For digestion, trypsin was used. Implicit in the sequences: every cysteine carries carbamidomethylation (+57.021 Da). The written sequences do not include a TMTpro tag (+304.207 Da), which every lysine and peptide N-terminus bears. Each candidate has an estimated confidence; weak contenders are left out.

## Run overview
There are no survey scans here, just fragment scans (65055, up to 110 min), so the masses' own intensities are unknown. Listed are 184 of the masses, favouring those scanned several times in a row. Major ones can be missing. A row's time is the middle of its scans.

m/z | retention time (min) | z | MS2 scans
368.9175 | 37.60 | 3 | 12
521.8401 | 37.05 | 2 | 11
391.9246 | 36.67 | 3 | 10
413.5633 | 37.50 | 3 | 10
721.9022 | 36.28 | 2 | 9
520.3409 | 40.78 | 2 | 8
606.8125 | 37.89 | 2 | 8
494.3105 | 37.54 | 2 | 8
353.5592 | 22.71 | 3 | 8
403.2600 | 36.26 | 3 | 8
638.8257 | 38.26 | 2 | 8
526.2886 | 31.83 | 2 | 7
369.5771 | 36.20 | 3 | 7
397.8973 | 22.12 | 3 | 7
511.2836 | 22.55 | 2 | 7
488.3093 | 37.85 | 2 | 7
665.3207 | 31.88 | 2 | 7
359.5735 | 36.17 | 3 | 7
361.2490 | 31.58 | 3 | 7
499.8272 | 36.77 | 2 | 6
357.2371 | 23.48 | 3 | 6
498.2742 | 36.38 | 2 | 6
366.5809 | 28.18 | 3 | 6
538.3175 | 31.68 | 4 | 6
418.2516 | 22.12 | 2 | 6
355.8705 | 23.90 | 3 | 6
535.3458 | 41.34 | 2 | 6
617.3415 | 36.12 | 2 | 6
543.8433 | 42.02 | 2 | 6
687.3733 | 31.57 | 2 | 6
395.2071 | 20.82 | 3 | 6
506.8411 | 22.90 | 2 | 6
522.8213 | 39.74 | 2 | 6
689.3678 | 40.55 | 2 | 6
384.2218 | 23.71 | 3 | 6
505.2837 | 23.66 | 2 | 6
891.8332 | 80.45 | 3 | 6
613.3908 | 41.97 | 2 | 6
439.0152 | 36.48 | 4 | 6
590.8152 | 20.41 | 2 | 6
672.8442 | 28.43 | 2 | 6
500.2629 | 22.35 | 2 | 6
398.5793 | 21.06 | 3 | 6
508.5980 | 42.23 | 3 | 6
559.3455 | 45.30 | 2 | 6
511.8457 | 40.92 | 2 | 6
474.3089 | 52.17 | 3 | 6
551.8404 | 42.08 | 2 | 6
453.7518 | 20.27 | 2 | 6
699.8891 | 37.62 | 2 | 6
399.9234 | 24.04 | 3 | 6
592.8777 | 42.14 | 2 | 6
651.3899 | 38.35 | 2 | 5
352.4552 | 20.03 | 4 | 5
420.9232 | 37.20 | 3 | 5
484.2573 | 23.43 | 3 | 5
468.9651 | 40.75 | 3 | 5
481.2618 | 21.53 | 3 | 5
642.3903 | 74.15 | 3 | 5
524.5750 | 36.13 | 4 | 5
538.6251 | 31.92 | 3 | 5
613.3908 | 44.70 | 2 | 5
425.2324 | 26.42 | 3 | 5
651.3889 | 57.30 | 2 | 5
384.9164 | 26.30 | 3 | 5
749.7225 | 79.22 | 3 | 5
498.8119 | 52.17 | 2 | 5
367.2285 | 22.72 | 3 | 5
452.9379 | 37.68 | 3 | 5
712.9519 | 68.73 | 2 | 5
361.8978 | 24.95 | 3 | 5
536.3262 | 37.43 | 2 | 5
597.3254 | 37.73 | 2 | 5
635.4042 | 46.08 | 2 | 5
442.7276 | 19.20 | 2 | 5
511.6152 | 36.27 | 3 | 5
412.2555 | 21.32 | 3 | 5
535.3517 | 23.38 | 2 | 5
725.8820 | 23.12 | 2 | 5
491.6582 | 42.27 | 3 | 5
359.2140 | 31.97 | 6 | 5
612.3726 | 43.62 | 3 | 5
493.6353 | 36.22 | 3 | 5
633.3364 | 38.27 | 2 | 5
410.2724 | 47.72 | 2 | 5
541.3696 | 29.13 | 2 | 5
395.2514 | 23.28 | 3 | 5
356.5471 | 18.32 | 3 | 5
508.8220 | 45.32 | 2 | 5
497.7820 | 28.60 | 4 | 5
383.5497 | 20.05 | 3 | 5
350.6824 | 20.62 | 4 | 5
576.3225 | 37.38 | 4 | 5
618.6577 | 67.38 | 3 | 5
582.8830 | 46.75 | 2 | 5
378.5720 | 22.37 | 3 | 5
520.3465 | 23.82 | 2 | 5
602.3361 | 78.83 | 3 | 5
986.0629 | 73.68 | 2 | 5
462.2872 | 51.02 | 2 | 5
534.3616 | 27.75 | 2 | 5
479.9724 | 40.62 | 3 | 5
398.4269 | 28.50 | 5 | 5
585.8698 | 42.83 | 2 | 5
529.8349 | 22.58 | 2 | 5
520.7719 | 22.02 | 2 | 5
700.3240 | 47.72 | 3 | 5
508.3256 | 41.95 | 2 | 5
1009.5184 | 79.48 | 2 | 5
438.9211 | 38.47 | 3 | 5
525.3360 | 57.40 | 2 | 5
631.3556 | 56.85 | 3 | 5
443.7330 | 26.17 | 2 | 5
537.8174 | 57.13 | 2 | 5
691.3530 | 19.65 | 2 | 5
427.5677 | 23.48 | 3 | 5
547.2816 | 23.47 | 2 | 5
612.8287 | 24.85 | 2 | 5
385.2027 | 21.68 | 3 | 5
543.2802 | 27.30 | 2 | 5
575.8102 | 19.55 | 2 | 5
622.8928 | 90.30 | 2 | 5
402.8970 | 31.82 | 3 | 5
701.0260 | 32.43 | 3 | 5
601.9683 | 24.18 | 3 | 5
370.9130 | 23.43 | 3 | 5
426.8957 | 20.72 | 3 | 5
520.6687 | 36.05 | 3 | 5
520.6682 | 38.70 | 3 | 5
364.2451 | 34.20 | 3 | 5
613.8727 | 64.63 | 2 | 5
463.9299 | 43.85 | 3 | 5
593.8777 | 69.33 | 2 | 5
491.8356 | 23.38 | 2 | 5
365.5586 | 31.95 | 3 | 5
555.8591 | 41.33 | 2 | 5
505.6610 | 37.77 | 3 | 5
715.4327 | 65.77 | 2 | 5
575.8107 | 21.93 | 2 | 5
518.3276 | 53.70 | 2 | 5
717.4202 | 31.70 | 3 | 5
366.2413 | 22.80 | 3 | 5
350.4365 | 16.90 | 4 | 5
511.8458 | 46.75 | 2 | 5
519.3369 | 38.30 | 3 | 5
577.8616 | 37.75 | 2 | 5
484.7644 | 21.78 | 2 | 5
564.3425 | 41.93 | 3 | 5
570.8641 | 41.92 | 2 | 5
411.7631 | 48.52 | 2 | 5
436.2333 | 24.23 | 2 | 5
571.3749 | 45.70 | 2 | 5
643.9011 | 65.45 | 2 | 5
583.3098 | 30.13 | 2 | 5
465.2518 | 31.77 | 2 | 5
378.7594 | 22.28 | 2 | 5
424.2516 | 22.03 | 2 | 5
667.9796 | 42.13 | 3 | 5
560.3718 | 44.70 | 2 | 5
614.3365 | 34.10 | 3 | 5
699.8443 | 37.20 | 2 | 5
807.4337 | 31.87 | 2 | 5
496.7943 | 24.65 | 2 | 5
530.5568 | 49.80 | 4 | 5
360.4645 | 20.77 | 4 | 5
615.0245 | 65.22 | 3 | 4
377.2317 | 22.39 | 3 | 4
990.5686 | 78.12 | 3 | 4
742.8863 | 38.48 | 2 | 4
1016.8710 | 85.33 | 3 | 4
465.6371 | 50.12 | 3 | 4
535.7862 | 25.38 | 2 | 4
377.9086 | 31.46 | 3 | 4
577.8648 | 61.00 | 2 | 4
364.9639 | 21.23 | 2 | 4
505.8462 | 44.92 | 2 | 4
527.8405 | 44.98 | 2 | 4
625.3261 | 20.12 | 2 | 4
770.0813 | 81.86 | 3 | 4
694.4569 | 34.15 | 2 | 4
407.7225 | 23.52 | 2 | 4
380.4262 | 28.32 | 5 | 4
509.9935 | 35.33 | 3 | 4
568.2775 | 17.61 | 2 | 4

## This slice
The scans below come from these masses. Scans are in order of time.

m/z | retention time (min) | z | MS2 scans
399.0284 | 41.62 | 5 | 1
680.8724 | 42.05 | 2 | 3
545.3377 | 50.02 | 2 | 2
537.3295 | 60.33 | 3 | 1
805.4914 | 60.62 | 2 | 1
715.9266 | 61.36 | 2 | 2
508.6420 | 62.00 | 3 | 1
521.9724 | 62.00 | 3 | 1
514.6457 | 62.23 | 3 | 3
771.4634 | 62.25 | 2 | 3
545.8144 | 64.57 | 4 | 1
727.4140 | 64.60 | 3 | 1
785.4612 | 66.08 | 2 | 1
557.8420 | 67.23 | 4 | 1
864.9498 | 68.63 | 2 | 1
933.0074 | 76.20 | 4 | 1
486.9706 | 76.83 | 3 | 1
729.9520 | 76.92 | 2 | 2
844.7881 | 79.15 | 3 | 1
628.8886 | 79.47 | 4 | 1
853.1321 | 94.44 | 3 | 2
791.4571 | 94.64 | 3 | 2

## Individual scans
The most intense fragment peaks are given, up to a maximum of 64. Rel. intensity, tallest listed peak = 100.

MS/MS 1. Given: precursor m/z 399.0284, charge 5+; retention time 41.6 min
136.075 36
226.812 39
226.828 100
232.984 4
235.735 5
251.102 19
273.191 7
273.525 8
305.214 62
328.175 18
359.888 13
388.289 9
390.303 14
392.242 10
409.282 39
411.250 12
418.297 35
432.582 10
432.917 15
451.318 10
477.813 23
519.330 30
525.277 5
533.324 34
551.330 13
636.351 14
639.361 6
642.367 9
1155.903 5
Match: LDYGHM(ox)HPIRK
Match confidence: 99%
What each peak is: 136.075 immonium Y, 273.191 y4+++, 305.214 intact tag, 390.303 a1, 409.282 y4++, 418.297 b1, 432.582 y8+++, 432.917 y8+++ isotope, 451.318 y1, 477.813 y5++, 519.330 y6-CH4SO++, 525.277 y10+++, 533.324 b2, 551.330 y6++

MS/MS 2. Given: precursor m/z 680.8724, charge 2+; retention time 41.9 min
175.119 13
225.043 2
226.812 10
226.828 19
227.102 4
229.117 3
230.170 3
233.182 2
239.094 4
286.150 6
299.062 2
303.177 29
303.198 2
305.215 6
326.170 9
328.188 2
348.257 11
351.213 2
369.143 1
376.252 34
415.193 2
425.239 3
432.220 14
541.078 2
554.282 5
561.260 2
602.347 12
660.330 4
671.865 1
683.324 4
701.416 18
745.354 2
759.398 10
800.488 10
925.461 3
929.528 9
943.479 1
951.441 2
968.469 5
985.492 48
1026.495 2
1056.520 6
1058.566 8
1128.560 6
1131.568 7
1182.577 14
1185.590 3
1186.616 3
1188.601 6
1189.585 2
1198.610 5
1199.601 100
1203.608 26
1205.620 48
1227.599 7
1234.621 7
Match: APEVVEEQR
Match confidence: 99%
What each peak is: 175.119 y1, 227.102 internal PE, 229.117 internal EV, 286.150 y2-NH3, 303.177 y2, 305.215 intact tag, 326.170 internal PEV, 328.188 internal EVV, 348.257 a1, 376.252 b1, 415.193 y3-NH3, 425.239 internal PEVV, 432.220 y3, 554.282 internal PEVVE, 561.260 y4, 602.347 b3, 660.330 y5, 671.865 precursor-H2O++, 683.324 internal PEVVEE, 701.416 b4, 759.398 y6, 800.488 b5, 929.528 b6, 968.469 y8-NH3, 985.492 y8, 1058.566 b7, 1186.616 b8

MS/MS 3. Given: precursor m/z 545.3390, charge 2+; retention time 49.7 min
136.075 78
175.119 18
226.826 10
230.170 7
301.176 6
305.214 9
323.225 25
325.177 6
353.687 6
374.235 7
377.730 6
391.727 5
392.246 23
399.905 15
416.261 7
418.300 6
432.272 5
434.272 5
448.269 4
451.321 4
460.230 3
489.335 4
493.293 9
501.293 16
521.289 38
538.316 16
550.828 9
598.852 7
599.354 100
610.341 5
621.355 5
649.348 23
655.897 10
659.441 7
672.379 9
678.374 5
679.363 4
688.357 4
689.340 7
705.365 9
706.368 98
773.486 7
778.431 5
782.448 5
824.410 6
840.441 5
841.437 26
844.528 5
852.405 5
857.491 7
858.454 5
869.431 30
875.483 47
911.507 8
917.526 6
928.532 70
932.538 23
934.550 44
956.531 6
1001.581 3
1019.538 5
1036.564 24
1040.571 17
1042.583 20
Match: LAGLNAAR
Match confidence: 70%
Other contenders: LAGINAAR [20%]
These differ only by I and L, which have the same mass.
What each peak is, taking the likeliest candidate: 175.119 y1, 301.176 y6++, 305.214 intact tag, 418.300 b1, 489.335 b2, 659.441 b4, 672.379 y7, 773.486 b5, 844.528 b6

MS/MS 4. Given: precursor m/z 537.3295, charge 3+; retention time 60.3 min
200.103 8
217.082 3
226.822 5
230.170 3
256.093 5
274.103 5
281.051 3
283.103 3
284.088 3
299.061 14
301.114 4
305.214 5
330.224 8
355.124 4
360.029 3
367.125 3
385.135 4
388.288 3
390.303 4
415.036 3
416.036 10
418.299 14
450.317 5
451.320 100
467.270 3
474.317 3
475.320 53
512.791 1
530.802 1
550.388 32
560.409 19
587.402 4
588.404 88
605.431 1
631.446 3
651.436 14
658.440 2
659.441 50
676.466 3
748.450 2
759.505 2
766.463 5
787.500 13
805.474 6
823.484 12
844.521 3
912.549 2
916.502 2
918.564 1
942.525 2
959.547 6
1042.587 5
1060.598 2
Match: LGIAQGDTVK
Match confidence: 99%
What each peak is: 200.103 internal AQ, 217.082 internal DT, 256.093 internal GDT-H2O, 274.103 internal GDT, 301.114 internal QGD, 305.214 intact tag, 390.303 a1, 418.299 b1, 451.320 y1, 467.270 y6-H2O++, 475.320 b2, 550.388 y2, 560.409 a3, 588.404 b3, 631.446 a4, 651.436 y3, 659.441 b4, 748.450 y4-H2O, 759.505 a5, 766.463 y4, 787.500 b5, 805.474 y5-H2O, 823.484 y5, 844.521 b6, 942.525 b7-NH3, 959.547 b7, 1042.587 b8-H2O, 1060.598 b8

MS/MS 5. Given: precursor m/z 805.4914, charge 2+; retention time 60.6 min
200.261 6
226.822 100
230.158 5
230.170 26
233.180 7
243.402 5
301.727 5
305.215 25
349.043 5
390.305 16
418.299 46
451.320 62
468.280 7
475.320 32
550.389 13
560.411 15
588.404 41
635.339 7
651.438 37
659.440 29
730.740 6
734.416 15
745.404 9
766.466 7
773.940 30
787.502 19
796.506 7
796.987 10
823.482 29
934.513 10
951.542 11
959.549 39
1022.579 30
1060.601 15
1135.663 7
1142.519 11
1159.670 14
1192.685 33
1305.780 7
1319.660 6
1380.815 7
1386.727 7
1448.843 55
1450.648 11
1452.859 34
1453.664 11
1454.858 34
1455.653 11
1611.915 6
Same neutral mass as scan 4, in a different charge state and at about the same time. Shared peaks include that scan's b5, b7, b8, y1, y2, y3, y4 and y5.
Match: LGIAQGDTVK
Match confidence: 99%
What each peak is: 305.215 intact tag, 390.305 a1, 418.299 b1, 451.320 y1, 475.320 b2, 550.389 y2, 560.411 a3, 588.404 b3, 651.438 y3, 659.440 b4, 766.466 y4, 787.502 b5, 796.987 precursor-NH3++, 823.482 y5, 934.513 y6-NH3, 951.542 y6, 959.549 b7, 1022.579 y7, 1060.601 b8, 1135.663 y8, 1159.670 b9, 1192.685 y9

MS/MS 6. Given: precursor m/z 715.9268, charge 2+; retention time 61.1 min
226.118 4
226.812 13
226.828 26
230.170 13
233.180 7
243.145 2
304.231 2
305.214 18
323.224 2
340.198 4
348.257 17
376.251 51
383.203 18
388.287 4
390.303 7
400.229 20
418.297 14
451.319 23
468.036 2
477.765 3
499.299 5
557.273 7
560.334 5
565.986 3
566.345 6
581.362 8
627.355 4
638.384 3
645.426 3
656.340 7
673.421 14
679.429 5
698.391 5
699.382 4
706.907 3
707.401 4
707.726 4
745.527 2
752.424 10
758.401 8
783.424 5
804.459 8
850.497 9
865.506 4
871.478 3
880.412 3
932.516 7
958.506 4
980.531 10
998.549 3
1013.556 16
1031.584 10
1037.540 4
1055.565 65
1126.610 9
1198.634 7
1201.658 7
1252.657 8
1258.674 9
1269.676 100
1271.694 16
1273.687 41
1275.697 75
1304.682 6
Match: LYGNLDK
Match confidence: 99%
What each peak is: 305.214 intact tag, 390.303 a1, 418.297 b1, 451.319 y1, 566.345 y2, 581.362 b2, 638.384 b3, 679.429 y3, 752.424 b4, 850.497 y5, 865.506 b5, 980.531 b6, 1013.556 y6
Further peaks fit a co-eluting peptide: APSIMQVPGAR, 2+, precursor 715.91. Ions: 400.229 y4, 499.299 y5, 560.334 b3, 627.355 y6, 673.421 b4, 758.401 y7, 804.459 b5, 871.478 y8, 932.516 b6, 958.506 y9, 1031.584 b7, 1055.565 y10

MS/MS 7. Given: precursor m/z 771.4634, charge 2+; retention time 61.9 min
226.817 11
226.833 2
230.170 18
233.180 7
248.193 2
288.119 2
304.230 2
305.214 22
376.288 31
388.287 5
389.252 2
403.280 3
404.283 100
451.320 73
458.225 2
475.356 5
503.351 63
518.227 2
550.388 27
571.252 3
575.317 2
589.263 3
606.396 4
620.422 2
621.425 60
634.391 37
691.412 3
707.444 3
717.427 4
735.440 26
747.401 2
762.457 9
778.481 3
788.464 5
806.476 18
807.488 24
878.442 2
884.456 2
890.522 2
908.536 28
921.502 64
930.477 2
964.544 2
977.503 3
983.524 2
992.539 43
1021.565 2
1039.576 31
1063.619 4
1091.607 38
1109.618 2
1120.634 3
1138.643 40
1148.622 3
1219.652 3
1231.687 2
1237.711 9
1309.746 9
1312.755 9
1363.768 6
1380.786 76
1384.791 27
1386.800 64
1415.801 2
Match: VVMTADAVK
Match confidence: 99%
What each peak is: 288.119 internal TAD, 305.214 intact tag, 376.288 a1, 404.283 b1, 451.320 y1, 475.356 a2, 503.351 b2, 550.388 y2, 606.396 a3, 621.425 y3, 634.391 b3, 707.444 a4, 717.427 b4-H2O, 735.440 b4, 762.457 precursor-H2O++, 778.481 a5, 788.464 b5-H2O, 806.476 b5, 807.488 y5, 890.522 y6-H2O, 908.536 y6, 921.502 b6, 964.544 a7, 992.539 b7, 1021.565 y7-H2O, 1039.576 y7, 1063.619 a8, 1091.607 b8, 1120.634 y8-H2O, 1138.643 y8

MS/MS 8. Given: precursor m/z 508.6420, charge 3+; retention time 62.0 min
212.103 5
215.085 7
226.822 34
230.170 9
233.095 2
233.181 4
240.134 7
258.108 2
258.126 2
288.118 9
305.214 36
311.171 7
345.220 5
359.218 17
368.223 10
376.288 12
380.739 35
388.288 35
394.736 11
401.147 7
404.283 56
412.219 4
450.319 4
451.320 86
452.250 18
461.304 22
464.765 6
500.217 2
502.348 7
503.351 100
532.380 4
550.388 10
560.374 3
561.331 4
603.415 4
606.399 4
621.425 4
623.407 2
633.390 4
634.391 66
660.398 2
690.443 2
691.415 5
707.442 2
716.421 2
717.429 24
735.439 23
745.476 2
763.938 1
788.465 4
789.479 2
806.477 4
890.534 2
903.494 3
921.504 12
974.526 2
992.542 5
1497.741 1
Match: not identified

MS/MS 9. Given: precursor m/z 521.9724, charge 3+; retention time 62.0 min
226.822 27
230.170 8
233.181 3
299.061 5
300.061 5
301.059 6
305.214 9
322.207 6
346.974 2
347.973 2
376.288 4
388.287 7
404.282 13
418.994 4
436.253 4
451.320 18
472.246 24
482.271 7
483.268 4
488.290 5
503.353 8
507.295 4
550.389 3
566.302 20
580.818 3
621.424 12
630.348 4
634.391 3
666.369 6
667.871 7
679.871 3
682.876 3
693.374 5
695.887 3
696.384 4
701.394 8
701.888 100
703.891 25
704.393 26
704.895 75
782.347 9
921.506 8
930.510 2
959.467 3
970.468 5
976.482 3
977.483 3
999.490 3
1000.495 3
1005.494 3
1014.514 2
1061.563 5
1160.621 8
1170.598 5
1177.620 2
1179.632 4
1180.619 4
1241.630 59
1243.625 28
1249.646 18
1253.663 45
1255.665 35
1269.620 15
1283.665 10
Match: VVMTADAVK and a sodium ion in place of a proton (+21.982 Da), position not fixed by the fragments
Match confidence: 40%
What each peak is: 305.214 intact tag, 376.288 a1, 404.282 b1, 451.320 y1, 503.353 b2, 550.389 y2, 580.818 y8++, 621.424 y3, 634.391 b3, 930.510 y6, 1014.514 b7, 1061.563 y7, 1160.621 y8

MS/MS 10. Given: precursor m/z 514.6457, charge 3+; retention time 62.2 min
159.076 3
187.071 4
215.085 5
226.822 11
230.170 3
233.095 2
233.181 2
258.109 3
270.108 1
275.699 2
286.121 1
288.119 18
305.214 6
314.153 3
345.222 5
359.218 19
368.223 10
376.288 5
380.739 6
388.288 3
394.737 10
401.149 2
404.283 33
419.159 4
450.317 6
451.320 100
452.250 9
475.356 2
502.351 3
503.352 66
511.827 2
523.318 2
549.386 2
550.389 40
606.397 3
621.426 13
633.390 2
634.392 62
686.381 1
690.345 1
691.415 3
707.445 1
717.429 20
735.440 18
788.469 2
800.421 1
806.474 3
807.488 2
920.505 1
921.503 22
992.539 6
Same neutral mass as scan 7, at another charge and at about the same time. Recurring here: scan 7's b4, b5, b6, b7, y1, y2, y3 and y5.
Match: VVMTADAVK
Match confidence: 99%
What each peak is: 159.076 internal AD-CO, 187.071 internal AD, 215.085 internal MT-H2O, 233.095 internal MT, 258.109 internal ADA, 270.108 internal TAD-H2O, 275.699 y2++, 288.119 internal TAD, 305.214 intact tag, 376.288 a1, 404.283 b1, 419.159 internal MTAD, 451.320 y1, 475.356 a2, 503.352 b2, 550.389 y2, 606.397 a3, 621.426 y3, 634.392 b3, 707.445 a4, 717.429 b4-H2O, 735.440 b4, 788.469 b5-H2O, 806.474 b5, 807.488 y5, 921.503 b6, 992.539 b7

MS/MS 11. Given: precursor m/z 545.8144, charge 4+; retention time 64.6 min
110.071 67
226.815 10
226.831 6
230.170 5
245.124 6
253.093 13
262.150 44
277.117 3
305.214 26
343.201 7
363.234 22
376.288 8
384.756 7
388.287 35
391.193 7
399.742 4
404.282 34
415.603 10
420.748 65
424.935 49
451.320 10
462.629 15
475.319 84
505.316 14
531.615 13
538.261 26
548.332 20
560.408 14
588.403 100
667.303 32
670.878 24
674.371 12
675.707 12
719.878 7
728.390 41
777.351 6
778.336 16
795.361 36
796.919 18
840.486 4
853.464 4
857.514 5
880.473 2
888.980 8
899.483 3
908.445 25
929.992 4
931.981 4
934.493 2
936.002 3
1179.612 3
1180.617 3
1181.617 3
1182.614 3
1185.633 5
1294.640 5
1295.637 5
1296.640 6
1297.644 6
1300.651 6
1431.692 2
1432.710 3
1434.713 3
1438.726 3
Match: VALHDKLQEFESR
Match confidence: 99%
What each peak is: 110.071 immonium H, 245.124 y2-NH3, 253.093 internal HD, 262.150 y2, 277.117 internal EF, 305.214 intact tag, 363.234 b4++, 376.288 a1, 391.193 y3, 404.282 b1, 420.748 b5++, 424.935 b6+++, 462.629 b7+++, 475.319 b2, 505.316 b8+++, 531.615 y10+++, 538.261 y4, 548.332 b9+++, 560.408 a3, 588.403 b3, 667.303 y5, 670.878 y8++, 719.878 y9-NH3++, 728.390 y9++, 777.351 y6-H2O, 778.336 y6-NH3, 795.361 y6, 796.919 y10++, 840.486 b5, 853.464 y11++, 880.473 y12-NH3++, 888.980 y12++, 908.445 y7

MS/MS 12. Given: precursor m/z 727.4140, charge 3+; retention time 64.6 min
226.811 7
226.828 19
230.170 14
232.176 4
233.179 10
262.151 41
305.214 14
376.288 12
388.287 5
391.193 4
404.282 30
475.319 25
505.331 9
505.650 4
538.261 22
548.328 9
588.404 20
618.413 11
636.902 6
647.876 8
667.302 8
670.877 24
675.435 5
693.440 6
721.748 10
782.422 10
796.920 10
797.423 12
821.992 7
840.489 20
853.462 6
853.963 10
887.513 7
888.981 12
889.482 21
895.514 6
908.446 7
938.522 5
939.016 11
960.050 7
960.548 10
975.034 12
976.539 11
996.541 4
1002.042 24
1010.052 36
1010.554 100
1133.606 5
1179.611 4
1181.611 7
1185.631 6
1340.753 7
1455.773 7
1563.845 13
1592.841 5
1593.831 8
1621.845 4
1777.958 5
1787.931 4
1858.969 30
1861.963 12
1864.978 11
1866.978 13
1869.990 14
The same neutral mass as scan 11, in a different charge state and at about the same time. Shared peaks include that scan's y3, y4, y5, y7, y8++, y10++, y11++ and y12++.
Match: VALHDKLQEFESR
Match confidence: 99%
What each peak is: 262.151 y2, 305.214 intact tag, 376.288 a1, 391.193 y3, 404.282 b1, 475.319 b2, 538.261 y4, 588.404 b3, 636.902 b6++, 667.302 y5, 670.877 y8++, 693.440 b7++, 796.920 y10++, 797.423 y10++ isotope, 821.992 b9++, 840.489 b5, 853.462 y11++, 853.963 y11++ isotope, 888.981 y12++, 889.482 y12++ isotope, 908.446 y7, 960.050 b11++, 960.548 b11++ isotope, 1340.753 y8, 1455.773 y9, 1592.841 y10, 1593.831 y10 isotope

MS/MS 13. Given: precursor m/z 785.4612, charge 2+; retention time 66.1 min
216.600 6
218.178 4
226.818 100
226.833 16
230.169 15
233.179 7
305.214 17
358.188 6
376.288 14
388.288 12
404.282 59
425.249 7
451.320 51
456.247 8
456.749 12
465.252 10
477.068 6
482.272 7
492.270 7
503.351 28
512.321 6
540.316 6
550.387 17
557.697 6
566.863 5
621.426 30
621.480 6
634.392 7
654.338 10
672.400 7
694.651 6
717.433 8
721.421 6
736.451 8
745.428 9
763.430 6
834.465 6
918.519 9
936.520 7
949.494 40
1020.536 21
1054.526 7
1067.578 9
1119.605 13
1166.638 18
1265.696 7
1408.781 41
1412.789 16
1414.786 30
Against scan 10, this peptide measures about 27.99 Da heavier. Shared peaks include scan 10's b1, b2, b3, y1, y2 and y3. Moved by the same mass: that scan's b4 to 763.430, b5 to 834.465, b6 to 949.494, b7 to 1020.536.
Match: VVMT(fo)ADAVK
Match confidence: 90%
What each peak is: 305.214 intact tag, 376.288 a1, 404.282 b1, 451.320 y1, 503.351 b2, 550.387 y2, 621.426 y3, 634.392 b3, 736.451 y4, 745.428 b4-H2O, 763.430 b4, 834.465 b5, 918.519 y6-H2O, 949.494 b6, 1020.536 b7, 1067.578 y7, 1119.605 b8, 1166.638 y8

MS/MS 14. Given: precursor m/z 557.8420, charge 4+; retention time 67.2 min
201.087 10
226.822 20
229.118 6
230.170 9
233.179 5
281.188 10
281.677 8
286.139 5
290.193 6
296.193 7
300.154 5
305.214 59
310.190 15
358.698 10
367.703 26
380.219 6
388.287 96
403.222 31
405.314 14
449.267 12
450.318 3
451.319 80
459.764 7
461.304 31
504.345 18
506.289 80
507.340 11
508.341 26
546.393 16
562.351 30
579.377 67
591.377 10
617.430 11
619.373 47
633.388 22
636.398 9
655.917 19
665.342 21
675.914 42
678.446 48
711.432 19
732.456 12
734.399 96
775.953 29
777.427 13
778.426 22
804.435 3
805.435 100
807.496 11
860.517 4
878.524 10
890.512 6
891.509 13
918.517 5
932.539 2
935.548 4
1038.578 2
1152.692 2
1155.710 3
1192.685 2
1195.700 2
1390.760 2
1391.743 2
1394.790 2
Match: GSGIDALKAEVQK
Match confidence: 99%
What each peak is: 201.087 internal AE, 229.118 internal ID, 281.677 y2-NH3++, 286.139 internal GID, 290.193 y2++, 300.154 internal IDA, 305.214 intact tag, 449.267 b2, 451.319 y1, 504.345 internal KA, 506.289 b3, 546.393 internal LK, 562.351 y2-NH3, 579.377 y2, 591.377 a4, 617.430 internal ALK, 619.373 b4, 633.388 internal KAE, 655.917 y6++, 675.914 b8++, 678.446 y3, 711.432 b9++, 732.456 internal DALK, 734.399 b5, 775.953 b10++, 805.435 b6, 807.496 y4, 860.517 y5-H2O, 878.524 y5, 918.517 b7
Further peaks fit a co-eluting peptide: DSGTILFQGK, 3+, precursor 558.66. Ions: 508.341 y2, 636.398 y3, 665.342 b4, 778.426 b5, 891.509 b6, 1038.578 b7

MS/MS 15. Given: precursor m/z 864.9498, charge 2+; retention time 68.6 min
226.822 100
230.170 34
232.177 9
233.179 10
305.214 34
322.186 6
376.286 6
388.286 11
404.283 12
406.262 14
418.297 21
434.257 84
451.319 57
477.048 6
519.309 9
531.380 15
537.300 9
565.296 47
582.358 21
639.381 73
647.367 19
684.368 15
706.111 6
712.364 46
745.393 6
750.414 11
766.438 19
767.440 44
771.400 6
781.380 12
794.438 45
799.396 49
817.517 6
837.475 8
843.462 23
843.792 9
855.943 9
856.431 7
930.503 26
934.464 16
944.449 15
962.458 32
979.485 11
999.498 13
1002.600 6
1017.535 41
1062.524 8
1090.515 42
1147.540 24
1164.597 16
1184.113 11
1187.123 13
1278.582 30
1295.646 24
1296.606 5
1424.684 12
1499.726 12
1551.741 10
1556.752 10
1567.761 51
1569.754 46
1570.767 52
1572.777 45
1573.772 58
Match: EMFSYQGMK
Match confidence: 99%
What each peak is: 305.214 intact tag, 406.262 a1, 434.257 b1, 451.319 y1, 537.300 a2, 565.296 b2, 582.358 y2, 639.381 y3, 684.368 a3, 712.364 b3, 750.414 y4-NH3, 767.440 y4, 771.400 a4, 781.380 b4-H2O, 799.396 b4, 855.943 precursor-H2O++, 856.431 precursor-NH3++, 930.503 y5, 934.464 a5, 944.449 b5-H2O, 962.458 b5, 1017.535 y6, 1062.524 a6, 1090.515 b6, 1147.540 b7, 1164.597 y7, 1278.582 b8, 1295.646 y8

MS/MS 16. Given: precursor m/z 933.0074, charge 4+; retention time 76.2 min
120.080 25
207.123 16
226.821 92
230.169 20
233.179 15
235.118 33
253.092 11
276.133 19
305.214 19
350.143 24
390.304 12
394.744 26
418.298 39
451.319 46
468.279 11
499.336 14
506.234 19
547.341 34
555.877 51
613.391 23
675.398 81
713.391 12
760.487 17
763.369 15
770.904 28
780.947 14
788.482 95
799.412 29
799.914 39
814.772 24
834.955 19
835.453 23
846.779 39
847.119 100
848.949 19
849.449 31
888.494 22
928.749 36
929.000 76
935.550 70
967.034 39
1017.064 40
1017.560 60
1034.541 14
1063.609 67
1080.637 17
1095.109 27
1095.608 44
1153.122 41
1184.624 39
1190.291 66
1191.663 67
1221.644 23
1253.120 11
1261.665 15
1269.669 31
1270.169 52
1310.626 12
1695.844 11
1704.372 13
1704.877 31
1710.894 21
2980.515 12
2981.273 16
Match: IEQLFQQPHDGVTGVNTGYDDLNKK
Match confidence: 99%
What each peak is: 120.080 immonium F, 207.123 internal PH-CO, 235.118 internal PH, 253.092 internal HD, 276.133 internal FQ, 305.214 intact tag, 350.143 internal PHD, 390.304 a1, 418.298 b1, 451.319 y1, 499.336 y3++, 506.234 internal PHDGV, 547.341 b2, 555.877 y4++, 613.391 y5++, 675.398 b3, 713.391 b9++, 760.487 a4, 770.904 b10++, 780.947 y8++, 788.482 b4, 799.412 b11++, 799.914 b11++ isotope, 846.779 y18+++, 847.119 y18+++ isotope, 848.949 b12++, 849.449 b12++ isotope, 888.494 y10++, 928.749 precursor-NH3++++, 929.000 precursor-NH3++++ isotope, 935.550 b5, 1017.064 y13++, 1017.560 y13++ isotope, 1034.541 b16++, 1063.609 b6, 1095.109 y15++, 1095.608 y15++ isotope, 1191.663 b7, 1269.669 y18++, 1270.169 y18++ isotope

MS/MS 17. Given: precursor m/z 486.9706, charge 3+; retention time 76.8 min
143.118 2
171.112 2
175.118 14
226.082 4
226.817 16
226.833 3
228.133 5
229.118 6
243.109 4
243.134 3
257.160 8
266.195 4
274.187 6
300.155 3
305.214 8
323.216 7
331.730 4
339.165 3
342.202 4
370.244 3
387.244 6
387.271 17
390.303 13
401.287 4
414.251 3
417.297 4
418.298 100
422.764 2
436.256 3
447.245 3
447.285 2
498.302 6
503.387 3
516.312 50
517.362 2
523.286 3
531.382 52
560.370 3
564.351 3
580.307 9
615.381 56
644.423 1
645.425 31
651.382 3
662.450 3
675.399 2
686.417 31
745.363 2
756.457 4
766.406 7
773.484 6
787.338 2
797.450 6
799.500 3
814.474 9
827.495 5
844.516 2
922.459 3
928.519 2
Match: LINQAVEIVR
Match confidence: 99%
What each peak is: 143.118 internal AV-CO, 171.112 internal AV, 175.118 y1, 228.133 internal IN, 229.118 internal VE, 243.109 internal NQ, 243.134 internal EI, 257.160 y2-NH3, 274.187 y2, 300.155 internal AVE, 305.214 intact tag, 342.202 internal VEI, 370.244 y3-NH3, 387.271 y3, 390.303 a1, 418.298 b1, 498.302 y4-H2O, 503.387 a2, 516.312 y4, 531.382 b2, 615.381 y5, 645.425 b3, 686.417 y6, 756.457 b4-NH3, 773.484 b4, 797.450 y7-NH3, 814.474 y7, 827.495 b5-NH3, 844.516 b5, 928.519 y8
Further peaks fit a co-eluting peptide: MSGIDSYLLR, 3+, precursor 486.94. Ions: 401.287 y3, 523.286 b2, 564.351 y4, 580.307 b3, 651.382 y5, 766.406 y6

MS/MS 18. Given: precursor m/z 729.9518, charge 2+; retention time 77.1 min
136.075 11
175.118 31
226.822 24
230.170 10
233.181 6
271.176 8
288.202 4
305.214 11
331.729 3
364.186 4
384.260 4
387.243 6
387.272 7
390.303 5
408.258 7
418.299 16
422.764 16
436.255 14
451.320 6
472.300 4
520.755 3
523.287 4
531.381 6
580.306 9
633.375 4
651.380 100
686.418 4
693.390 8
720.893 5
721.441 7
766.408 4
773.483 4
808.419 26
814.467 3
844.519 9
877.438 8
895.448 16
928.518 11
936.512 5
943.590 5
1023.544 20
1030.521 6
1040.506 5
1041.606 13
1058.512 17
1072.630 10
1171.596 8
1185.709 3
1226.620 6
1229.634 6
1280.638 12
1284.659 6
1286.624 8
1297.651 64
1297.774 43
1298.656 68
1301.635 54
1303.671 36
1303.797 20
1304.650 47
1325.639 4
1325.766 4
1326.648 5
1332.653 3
Same neutral mass as scan 17, at another charge and at about the same time. Shared peaks include that scan's b1, b2, b4, b5, y1, y3, y6 and y8.
Match: LINQAVEIVR
Match confidence: 90%
What each peak is: 175.118 y1, 305.214 intact tag, 387.272 y3, 390.303 a1, 418.299 b1, 531.381 b2, 686.418 y6, 721.441 precursor-NH3++, 773.483 b4, 844.519 b5, 928.518 y8, 943.590 b6, 1041.606 y9, 1072.630 b7, 1185.709 b8
Further peaks fit a co-eluting peptide: MSGIDSYLLR, 2+, precursor 729.90. Ions: 288.202 y2, 523.287 b2, 580.306 b3, 651.380 y5, 693.390 b4, 766.408 y6, 808.419 b5, 895.448 b6, 936.512 y8, 1023.544 y9, 1058.512 b7, 1171.596 b8

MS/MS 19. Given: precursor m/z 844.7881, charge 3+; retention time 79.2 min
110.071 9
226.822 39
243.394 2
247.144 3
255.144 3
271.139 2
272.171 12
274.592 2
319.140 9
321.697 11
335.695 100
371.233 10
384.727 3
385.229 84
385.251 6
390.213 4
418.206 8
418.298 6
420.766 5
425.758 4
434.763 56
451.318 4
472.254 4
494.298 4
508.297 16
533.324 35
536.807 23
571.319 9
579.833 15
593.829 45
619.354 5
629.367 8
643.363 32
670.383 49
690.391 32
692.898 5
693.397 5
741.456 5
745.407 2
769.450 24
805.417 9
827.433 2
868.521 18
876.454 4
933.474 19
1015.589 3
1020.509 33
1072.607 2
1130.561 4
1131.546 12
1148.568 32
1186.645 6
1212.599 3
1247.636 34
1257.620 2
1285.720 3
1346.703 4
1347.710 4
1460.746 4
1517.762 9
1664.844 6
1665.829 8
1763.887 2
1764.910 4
Match: IDHVVFGNVVQSGADAAYLPR
Match confidence: 99%
What each peak is: 110.071 immonium H, 247.144 internal VF, 255.144 y2-NH3, 271.139 internal GNV, 272.171 y2, 319.140 internal FGN, 335.695 b3++, 385.229 b4++, 385.251 y3, 418.206 internal VFGN, 418.298 b1, 425.758 b5-H2O++, 434.763 b5++, 508.297 b6++, 533.324 b2, 536.807 b7++, 593.829 b8++, 619.354 y5, 643.363 b9++, 670.383 b3, 690.391 y6, 692.898 b10++, 693.397 b10++ isotope, 741.456 a4, 769.450 b4, 805.417 y7, 868.521 b5, 876.454 y8, 933.474 y9, 1015.589 b6, 1020.509 y10, 1072.607 b7, 1130.561 y11-H2O, 1131.546 y11-NH3, 1148.568 y11, 1186.645 b8, 1247.636 y12, 1285.720 b9, 1346.703 y13, 1347.710 y13 isotope, 1460.746 y14, 1517.762 y15, 1664.844 y16, 1763.887 y17

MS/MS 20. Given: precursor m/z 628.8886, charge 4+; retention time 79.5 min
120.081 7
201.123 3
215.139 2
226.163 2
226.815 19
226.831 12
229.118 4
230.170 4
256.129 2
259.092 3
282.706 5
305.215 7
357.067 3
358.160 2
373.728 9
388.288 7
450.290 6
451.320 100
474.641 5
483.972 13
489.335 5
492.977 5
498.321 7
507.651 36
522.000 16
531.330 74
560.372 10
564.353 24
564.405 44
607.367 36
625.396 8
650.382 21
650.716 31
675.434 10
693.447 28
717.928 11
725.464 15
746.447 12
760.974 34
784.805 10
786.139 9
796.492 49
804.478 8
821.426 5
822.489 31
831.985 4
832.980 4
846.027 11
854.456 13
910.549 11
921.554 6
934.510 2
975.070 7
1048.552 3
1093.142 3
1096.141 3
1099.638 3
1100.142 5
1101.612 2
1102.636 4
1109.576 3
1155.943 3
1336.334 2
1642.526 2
Match: RGIDKAVTAAVEELK
Match confidence: 99%
What each peak is: 201.123 internal VT, 226.163 y1++, 229.118 internal ID, 259.092 internal EE, 282.706 y2++, 305.215 intact tag, 358.160 internal VEE, 373.728 b4++, 450.290 b7+++, 451.320 y1, 483.972 b8+++, 507.651 b9+++, 531.330 b10+++, 564.353 b11+++, 564.405 y2, 607.367 b12+++, 625.396 b6++, 650.382 b13+++, 650.716 b13+++ isotope, 675.434 y3-H2O, 693.447 y3, 746.447 b4, 760.974 b9++, 796.492 b10++, 804.478 y4-H2O, 822.489 y4, 846.027 b11++, 910.549 b12++, 921.554 y5, 975.070 b13++

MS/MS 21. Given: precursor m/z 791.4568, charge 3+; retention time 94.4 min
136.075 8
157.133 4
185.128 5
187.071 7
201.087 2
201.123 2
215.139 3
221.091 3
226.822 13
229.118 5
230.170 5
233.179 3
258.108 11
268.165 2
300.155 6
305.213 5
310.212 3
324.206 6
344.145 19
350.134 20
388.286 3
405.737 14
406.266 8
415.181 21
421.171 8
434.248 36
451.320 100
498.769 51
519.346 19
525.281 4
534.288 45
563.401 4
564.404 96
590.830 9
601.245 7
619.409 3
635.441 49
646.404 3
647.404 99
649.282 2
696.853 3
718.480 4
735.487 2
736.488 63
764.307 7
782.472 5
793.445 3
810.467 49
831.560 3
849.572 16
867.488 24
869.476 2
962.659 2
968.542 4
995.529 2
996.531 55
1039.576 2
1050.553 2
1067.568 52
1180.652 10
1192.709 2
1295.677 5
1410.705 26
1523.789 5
Match: TLQYGEALDDLLTAIK
Match confidence: 99%
What each peak is: 136.075 immonium Y, 157.133 internal AL-CO, 185.128 internal AL, 187.071 internal GE, 201.087 internal EA, 201.123 internal LD-CO, 215.139 internal LT, 221.091 internal YG, 229.118 internal LD, 258.108 internal GEA, 300.155 internal ALD, 305.213 intact tag, 344.145 internal LDD, 350.134 internal YGE, 406.266 b1, 415.181 internal ALDD, 421.171 internal YGEA, 451.320 y1, 519.346 b2, 564.404 y2, 619.409 a3, 635.441 y3, 647.404 b3, 718.480 y4-H2O, 736.488 y4, 782.472 a4, 793.445 b4-NH3, 810.467 b4, 831.560 y5-H2O, 849.572 y5, 867.488 b5, 962.659 y6, 968.542 a6, 996.531 b6, 1039.576 a7, 1067.568 b7, 1180.652 b8, 1192.709 y8, 1295.677 b9, 1410.705 b10, 1523.789 b11

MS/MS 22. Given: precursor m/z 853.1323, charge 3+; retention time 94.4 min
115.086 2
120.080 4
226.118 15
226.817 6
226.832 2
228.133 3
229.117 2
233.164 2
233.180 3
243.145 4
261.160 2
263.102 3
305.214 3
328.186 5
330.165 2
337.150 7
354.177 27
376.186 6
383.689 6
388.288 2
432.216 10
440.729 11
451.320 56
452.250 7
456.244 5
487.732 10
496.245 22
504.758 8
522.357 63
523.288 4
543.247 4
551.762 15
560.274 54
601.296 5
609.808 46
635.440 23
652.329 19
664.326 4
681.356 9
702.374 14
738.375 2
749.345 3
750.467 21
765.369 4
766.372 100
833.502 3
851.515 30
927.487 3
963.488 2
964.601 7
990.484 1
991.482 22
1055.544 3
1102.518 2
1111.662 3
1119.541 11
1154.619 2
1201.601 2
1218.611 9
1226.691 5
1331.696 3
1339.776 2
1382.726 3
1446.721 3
Match: M(ox)AENPQQVLDFLTDLAK
Match confidence: 99%
What each peak is: 120.080 immonium F, 226.118 internal PQ, 228.133 internal QV, 229.117 internal LD, 233.164 internal FL-CO, 261.160 internal FL, 263.102 internal DF, 305.214 intact tag, 328.186 internal VLD, 330.165 internal LTD, 354.177 internal PQQ, 376.186 internal LDF, 451.320 y1, 452.250 b1, 456.244 internal QVLD, 522.357 y2, 523.288 b2, 635.440 y3, 652.329 b3, 681.356 internal PQQVLD, 702.374 b4-CH4SO, 738.375 a4, 749.345 b4-NH3, 750.467 y4, 766.372 b4, 833.502 y5-H2O, 851.515 y5, 927.487 b6-CH4SO, 963.488 a6, 964.601 y6, 991.482 b6, 1055.544 b7-CH4SO, 1102.518 b7-NH3, 1111.662 y7, 1119.541 b7, 1154.619 b8-CH4SO, 1218.611 b8, 1226.691 y8, 1331.696 b9, 1339.776 y9, 1382.726 b10-CH4SO, 1446.721 b10

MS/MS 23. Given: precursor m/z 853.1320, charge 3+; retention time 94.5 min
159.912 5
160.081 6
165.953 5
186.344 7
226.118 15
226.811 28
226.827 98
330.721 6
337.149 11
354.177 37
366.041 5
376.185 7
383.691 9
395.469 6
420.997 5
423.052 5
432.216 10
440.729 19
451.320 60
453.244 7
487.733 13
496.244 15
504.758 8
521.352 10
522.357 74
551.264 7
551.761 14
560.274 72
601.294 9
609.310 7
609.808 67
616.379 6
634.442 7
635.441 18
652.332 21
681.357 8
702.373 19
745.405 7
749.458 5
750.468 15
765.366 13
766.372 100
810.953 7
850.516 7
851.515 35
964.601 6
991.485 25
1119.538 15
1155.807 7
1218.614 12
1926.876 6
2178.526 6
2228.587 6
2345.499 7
Same precursor as scan 22 and at about the same time. Recurring here: that scan's b7, b8, y1, y2, y3, y4, y5 and y6.
Match: M(ox)AENPQQVLDFLTDLAK
Match confidence: 99%
What each peak is: 354.177 internal PQQ, 376.185 internal LDF, 451.320 y1, 453.244 internal PQQV, 522.357 y2, 635.441 y3, 652.332 b3, 681.357 internal PQQVLD, 702.373 b4-CH4SO, 750.468 y4, 766.372 b4, 851.515 y5, 964.601 y6, 991.485 b6, 1119.538 b7, 1218.614 b8

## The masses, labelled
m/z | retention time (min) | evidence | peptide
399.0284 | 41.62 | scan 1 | LDYGHM(ox)HPIRK
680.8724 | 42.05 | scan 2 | APEVVEEQR
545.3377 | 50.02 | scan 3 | LAGLNAAR (I or L uncertain)
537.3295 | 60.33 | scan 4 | LGIAQGDTVK
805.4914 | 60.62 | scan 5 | LGIAQGDTVK
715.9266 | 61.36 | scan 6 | LYGNLDK
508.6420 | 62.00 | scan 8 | not assigned
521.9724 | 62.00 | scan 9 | VVMTADAVK, carrying a sodium ion in place of a proton (+21.982 Da) at an undetermined site (only a guess)
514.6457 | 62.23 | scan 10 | VVMTADAVK
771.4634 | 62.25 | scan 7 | VVMTADAVK
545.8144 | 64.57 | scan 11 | VALHDKLQEFESR
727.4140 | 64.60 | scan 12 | VALHDKLQEFESR
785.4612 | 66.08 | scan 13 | VVMT(fo)ADAVK
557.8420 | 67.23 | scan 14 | GSGIDALKAEVQK
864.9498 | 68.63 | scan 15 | EMFSYQGMK
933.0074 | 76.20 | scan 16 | IEQLFQQPHDGVTGVNTGYDDLNKK
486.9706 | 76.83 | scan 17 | LINQAVEIVR
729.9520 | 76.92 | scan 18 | LINQAVEIVR
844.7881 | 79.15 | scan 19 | IDHVVFGNVVQSGADAAYLPR
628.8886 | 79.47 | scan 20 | RGIDKAVTAAVEELK
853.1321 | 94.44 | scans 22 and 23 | M(ox)AENPQQVLDFLTDLAK
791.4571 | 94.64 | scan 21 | TLQYGEALDDLLTAIK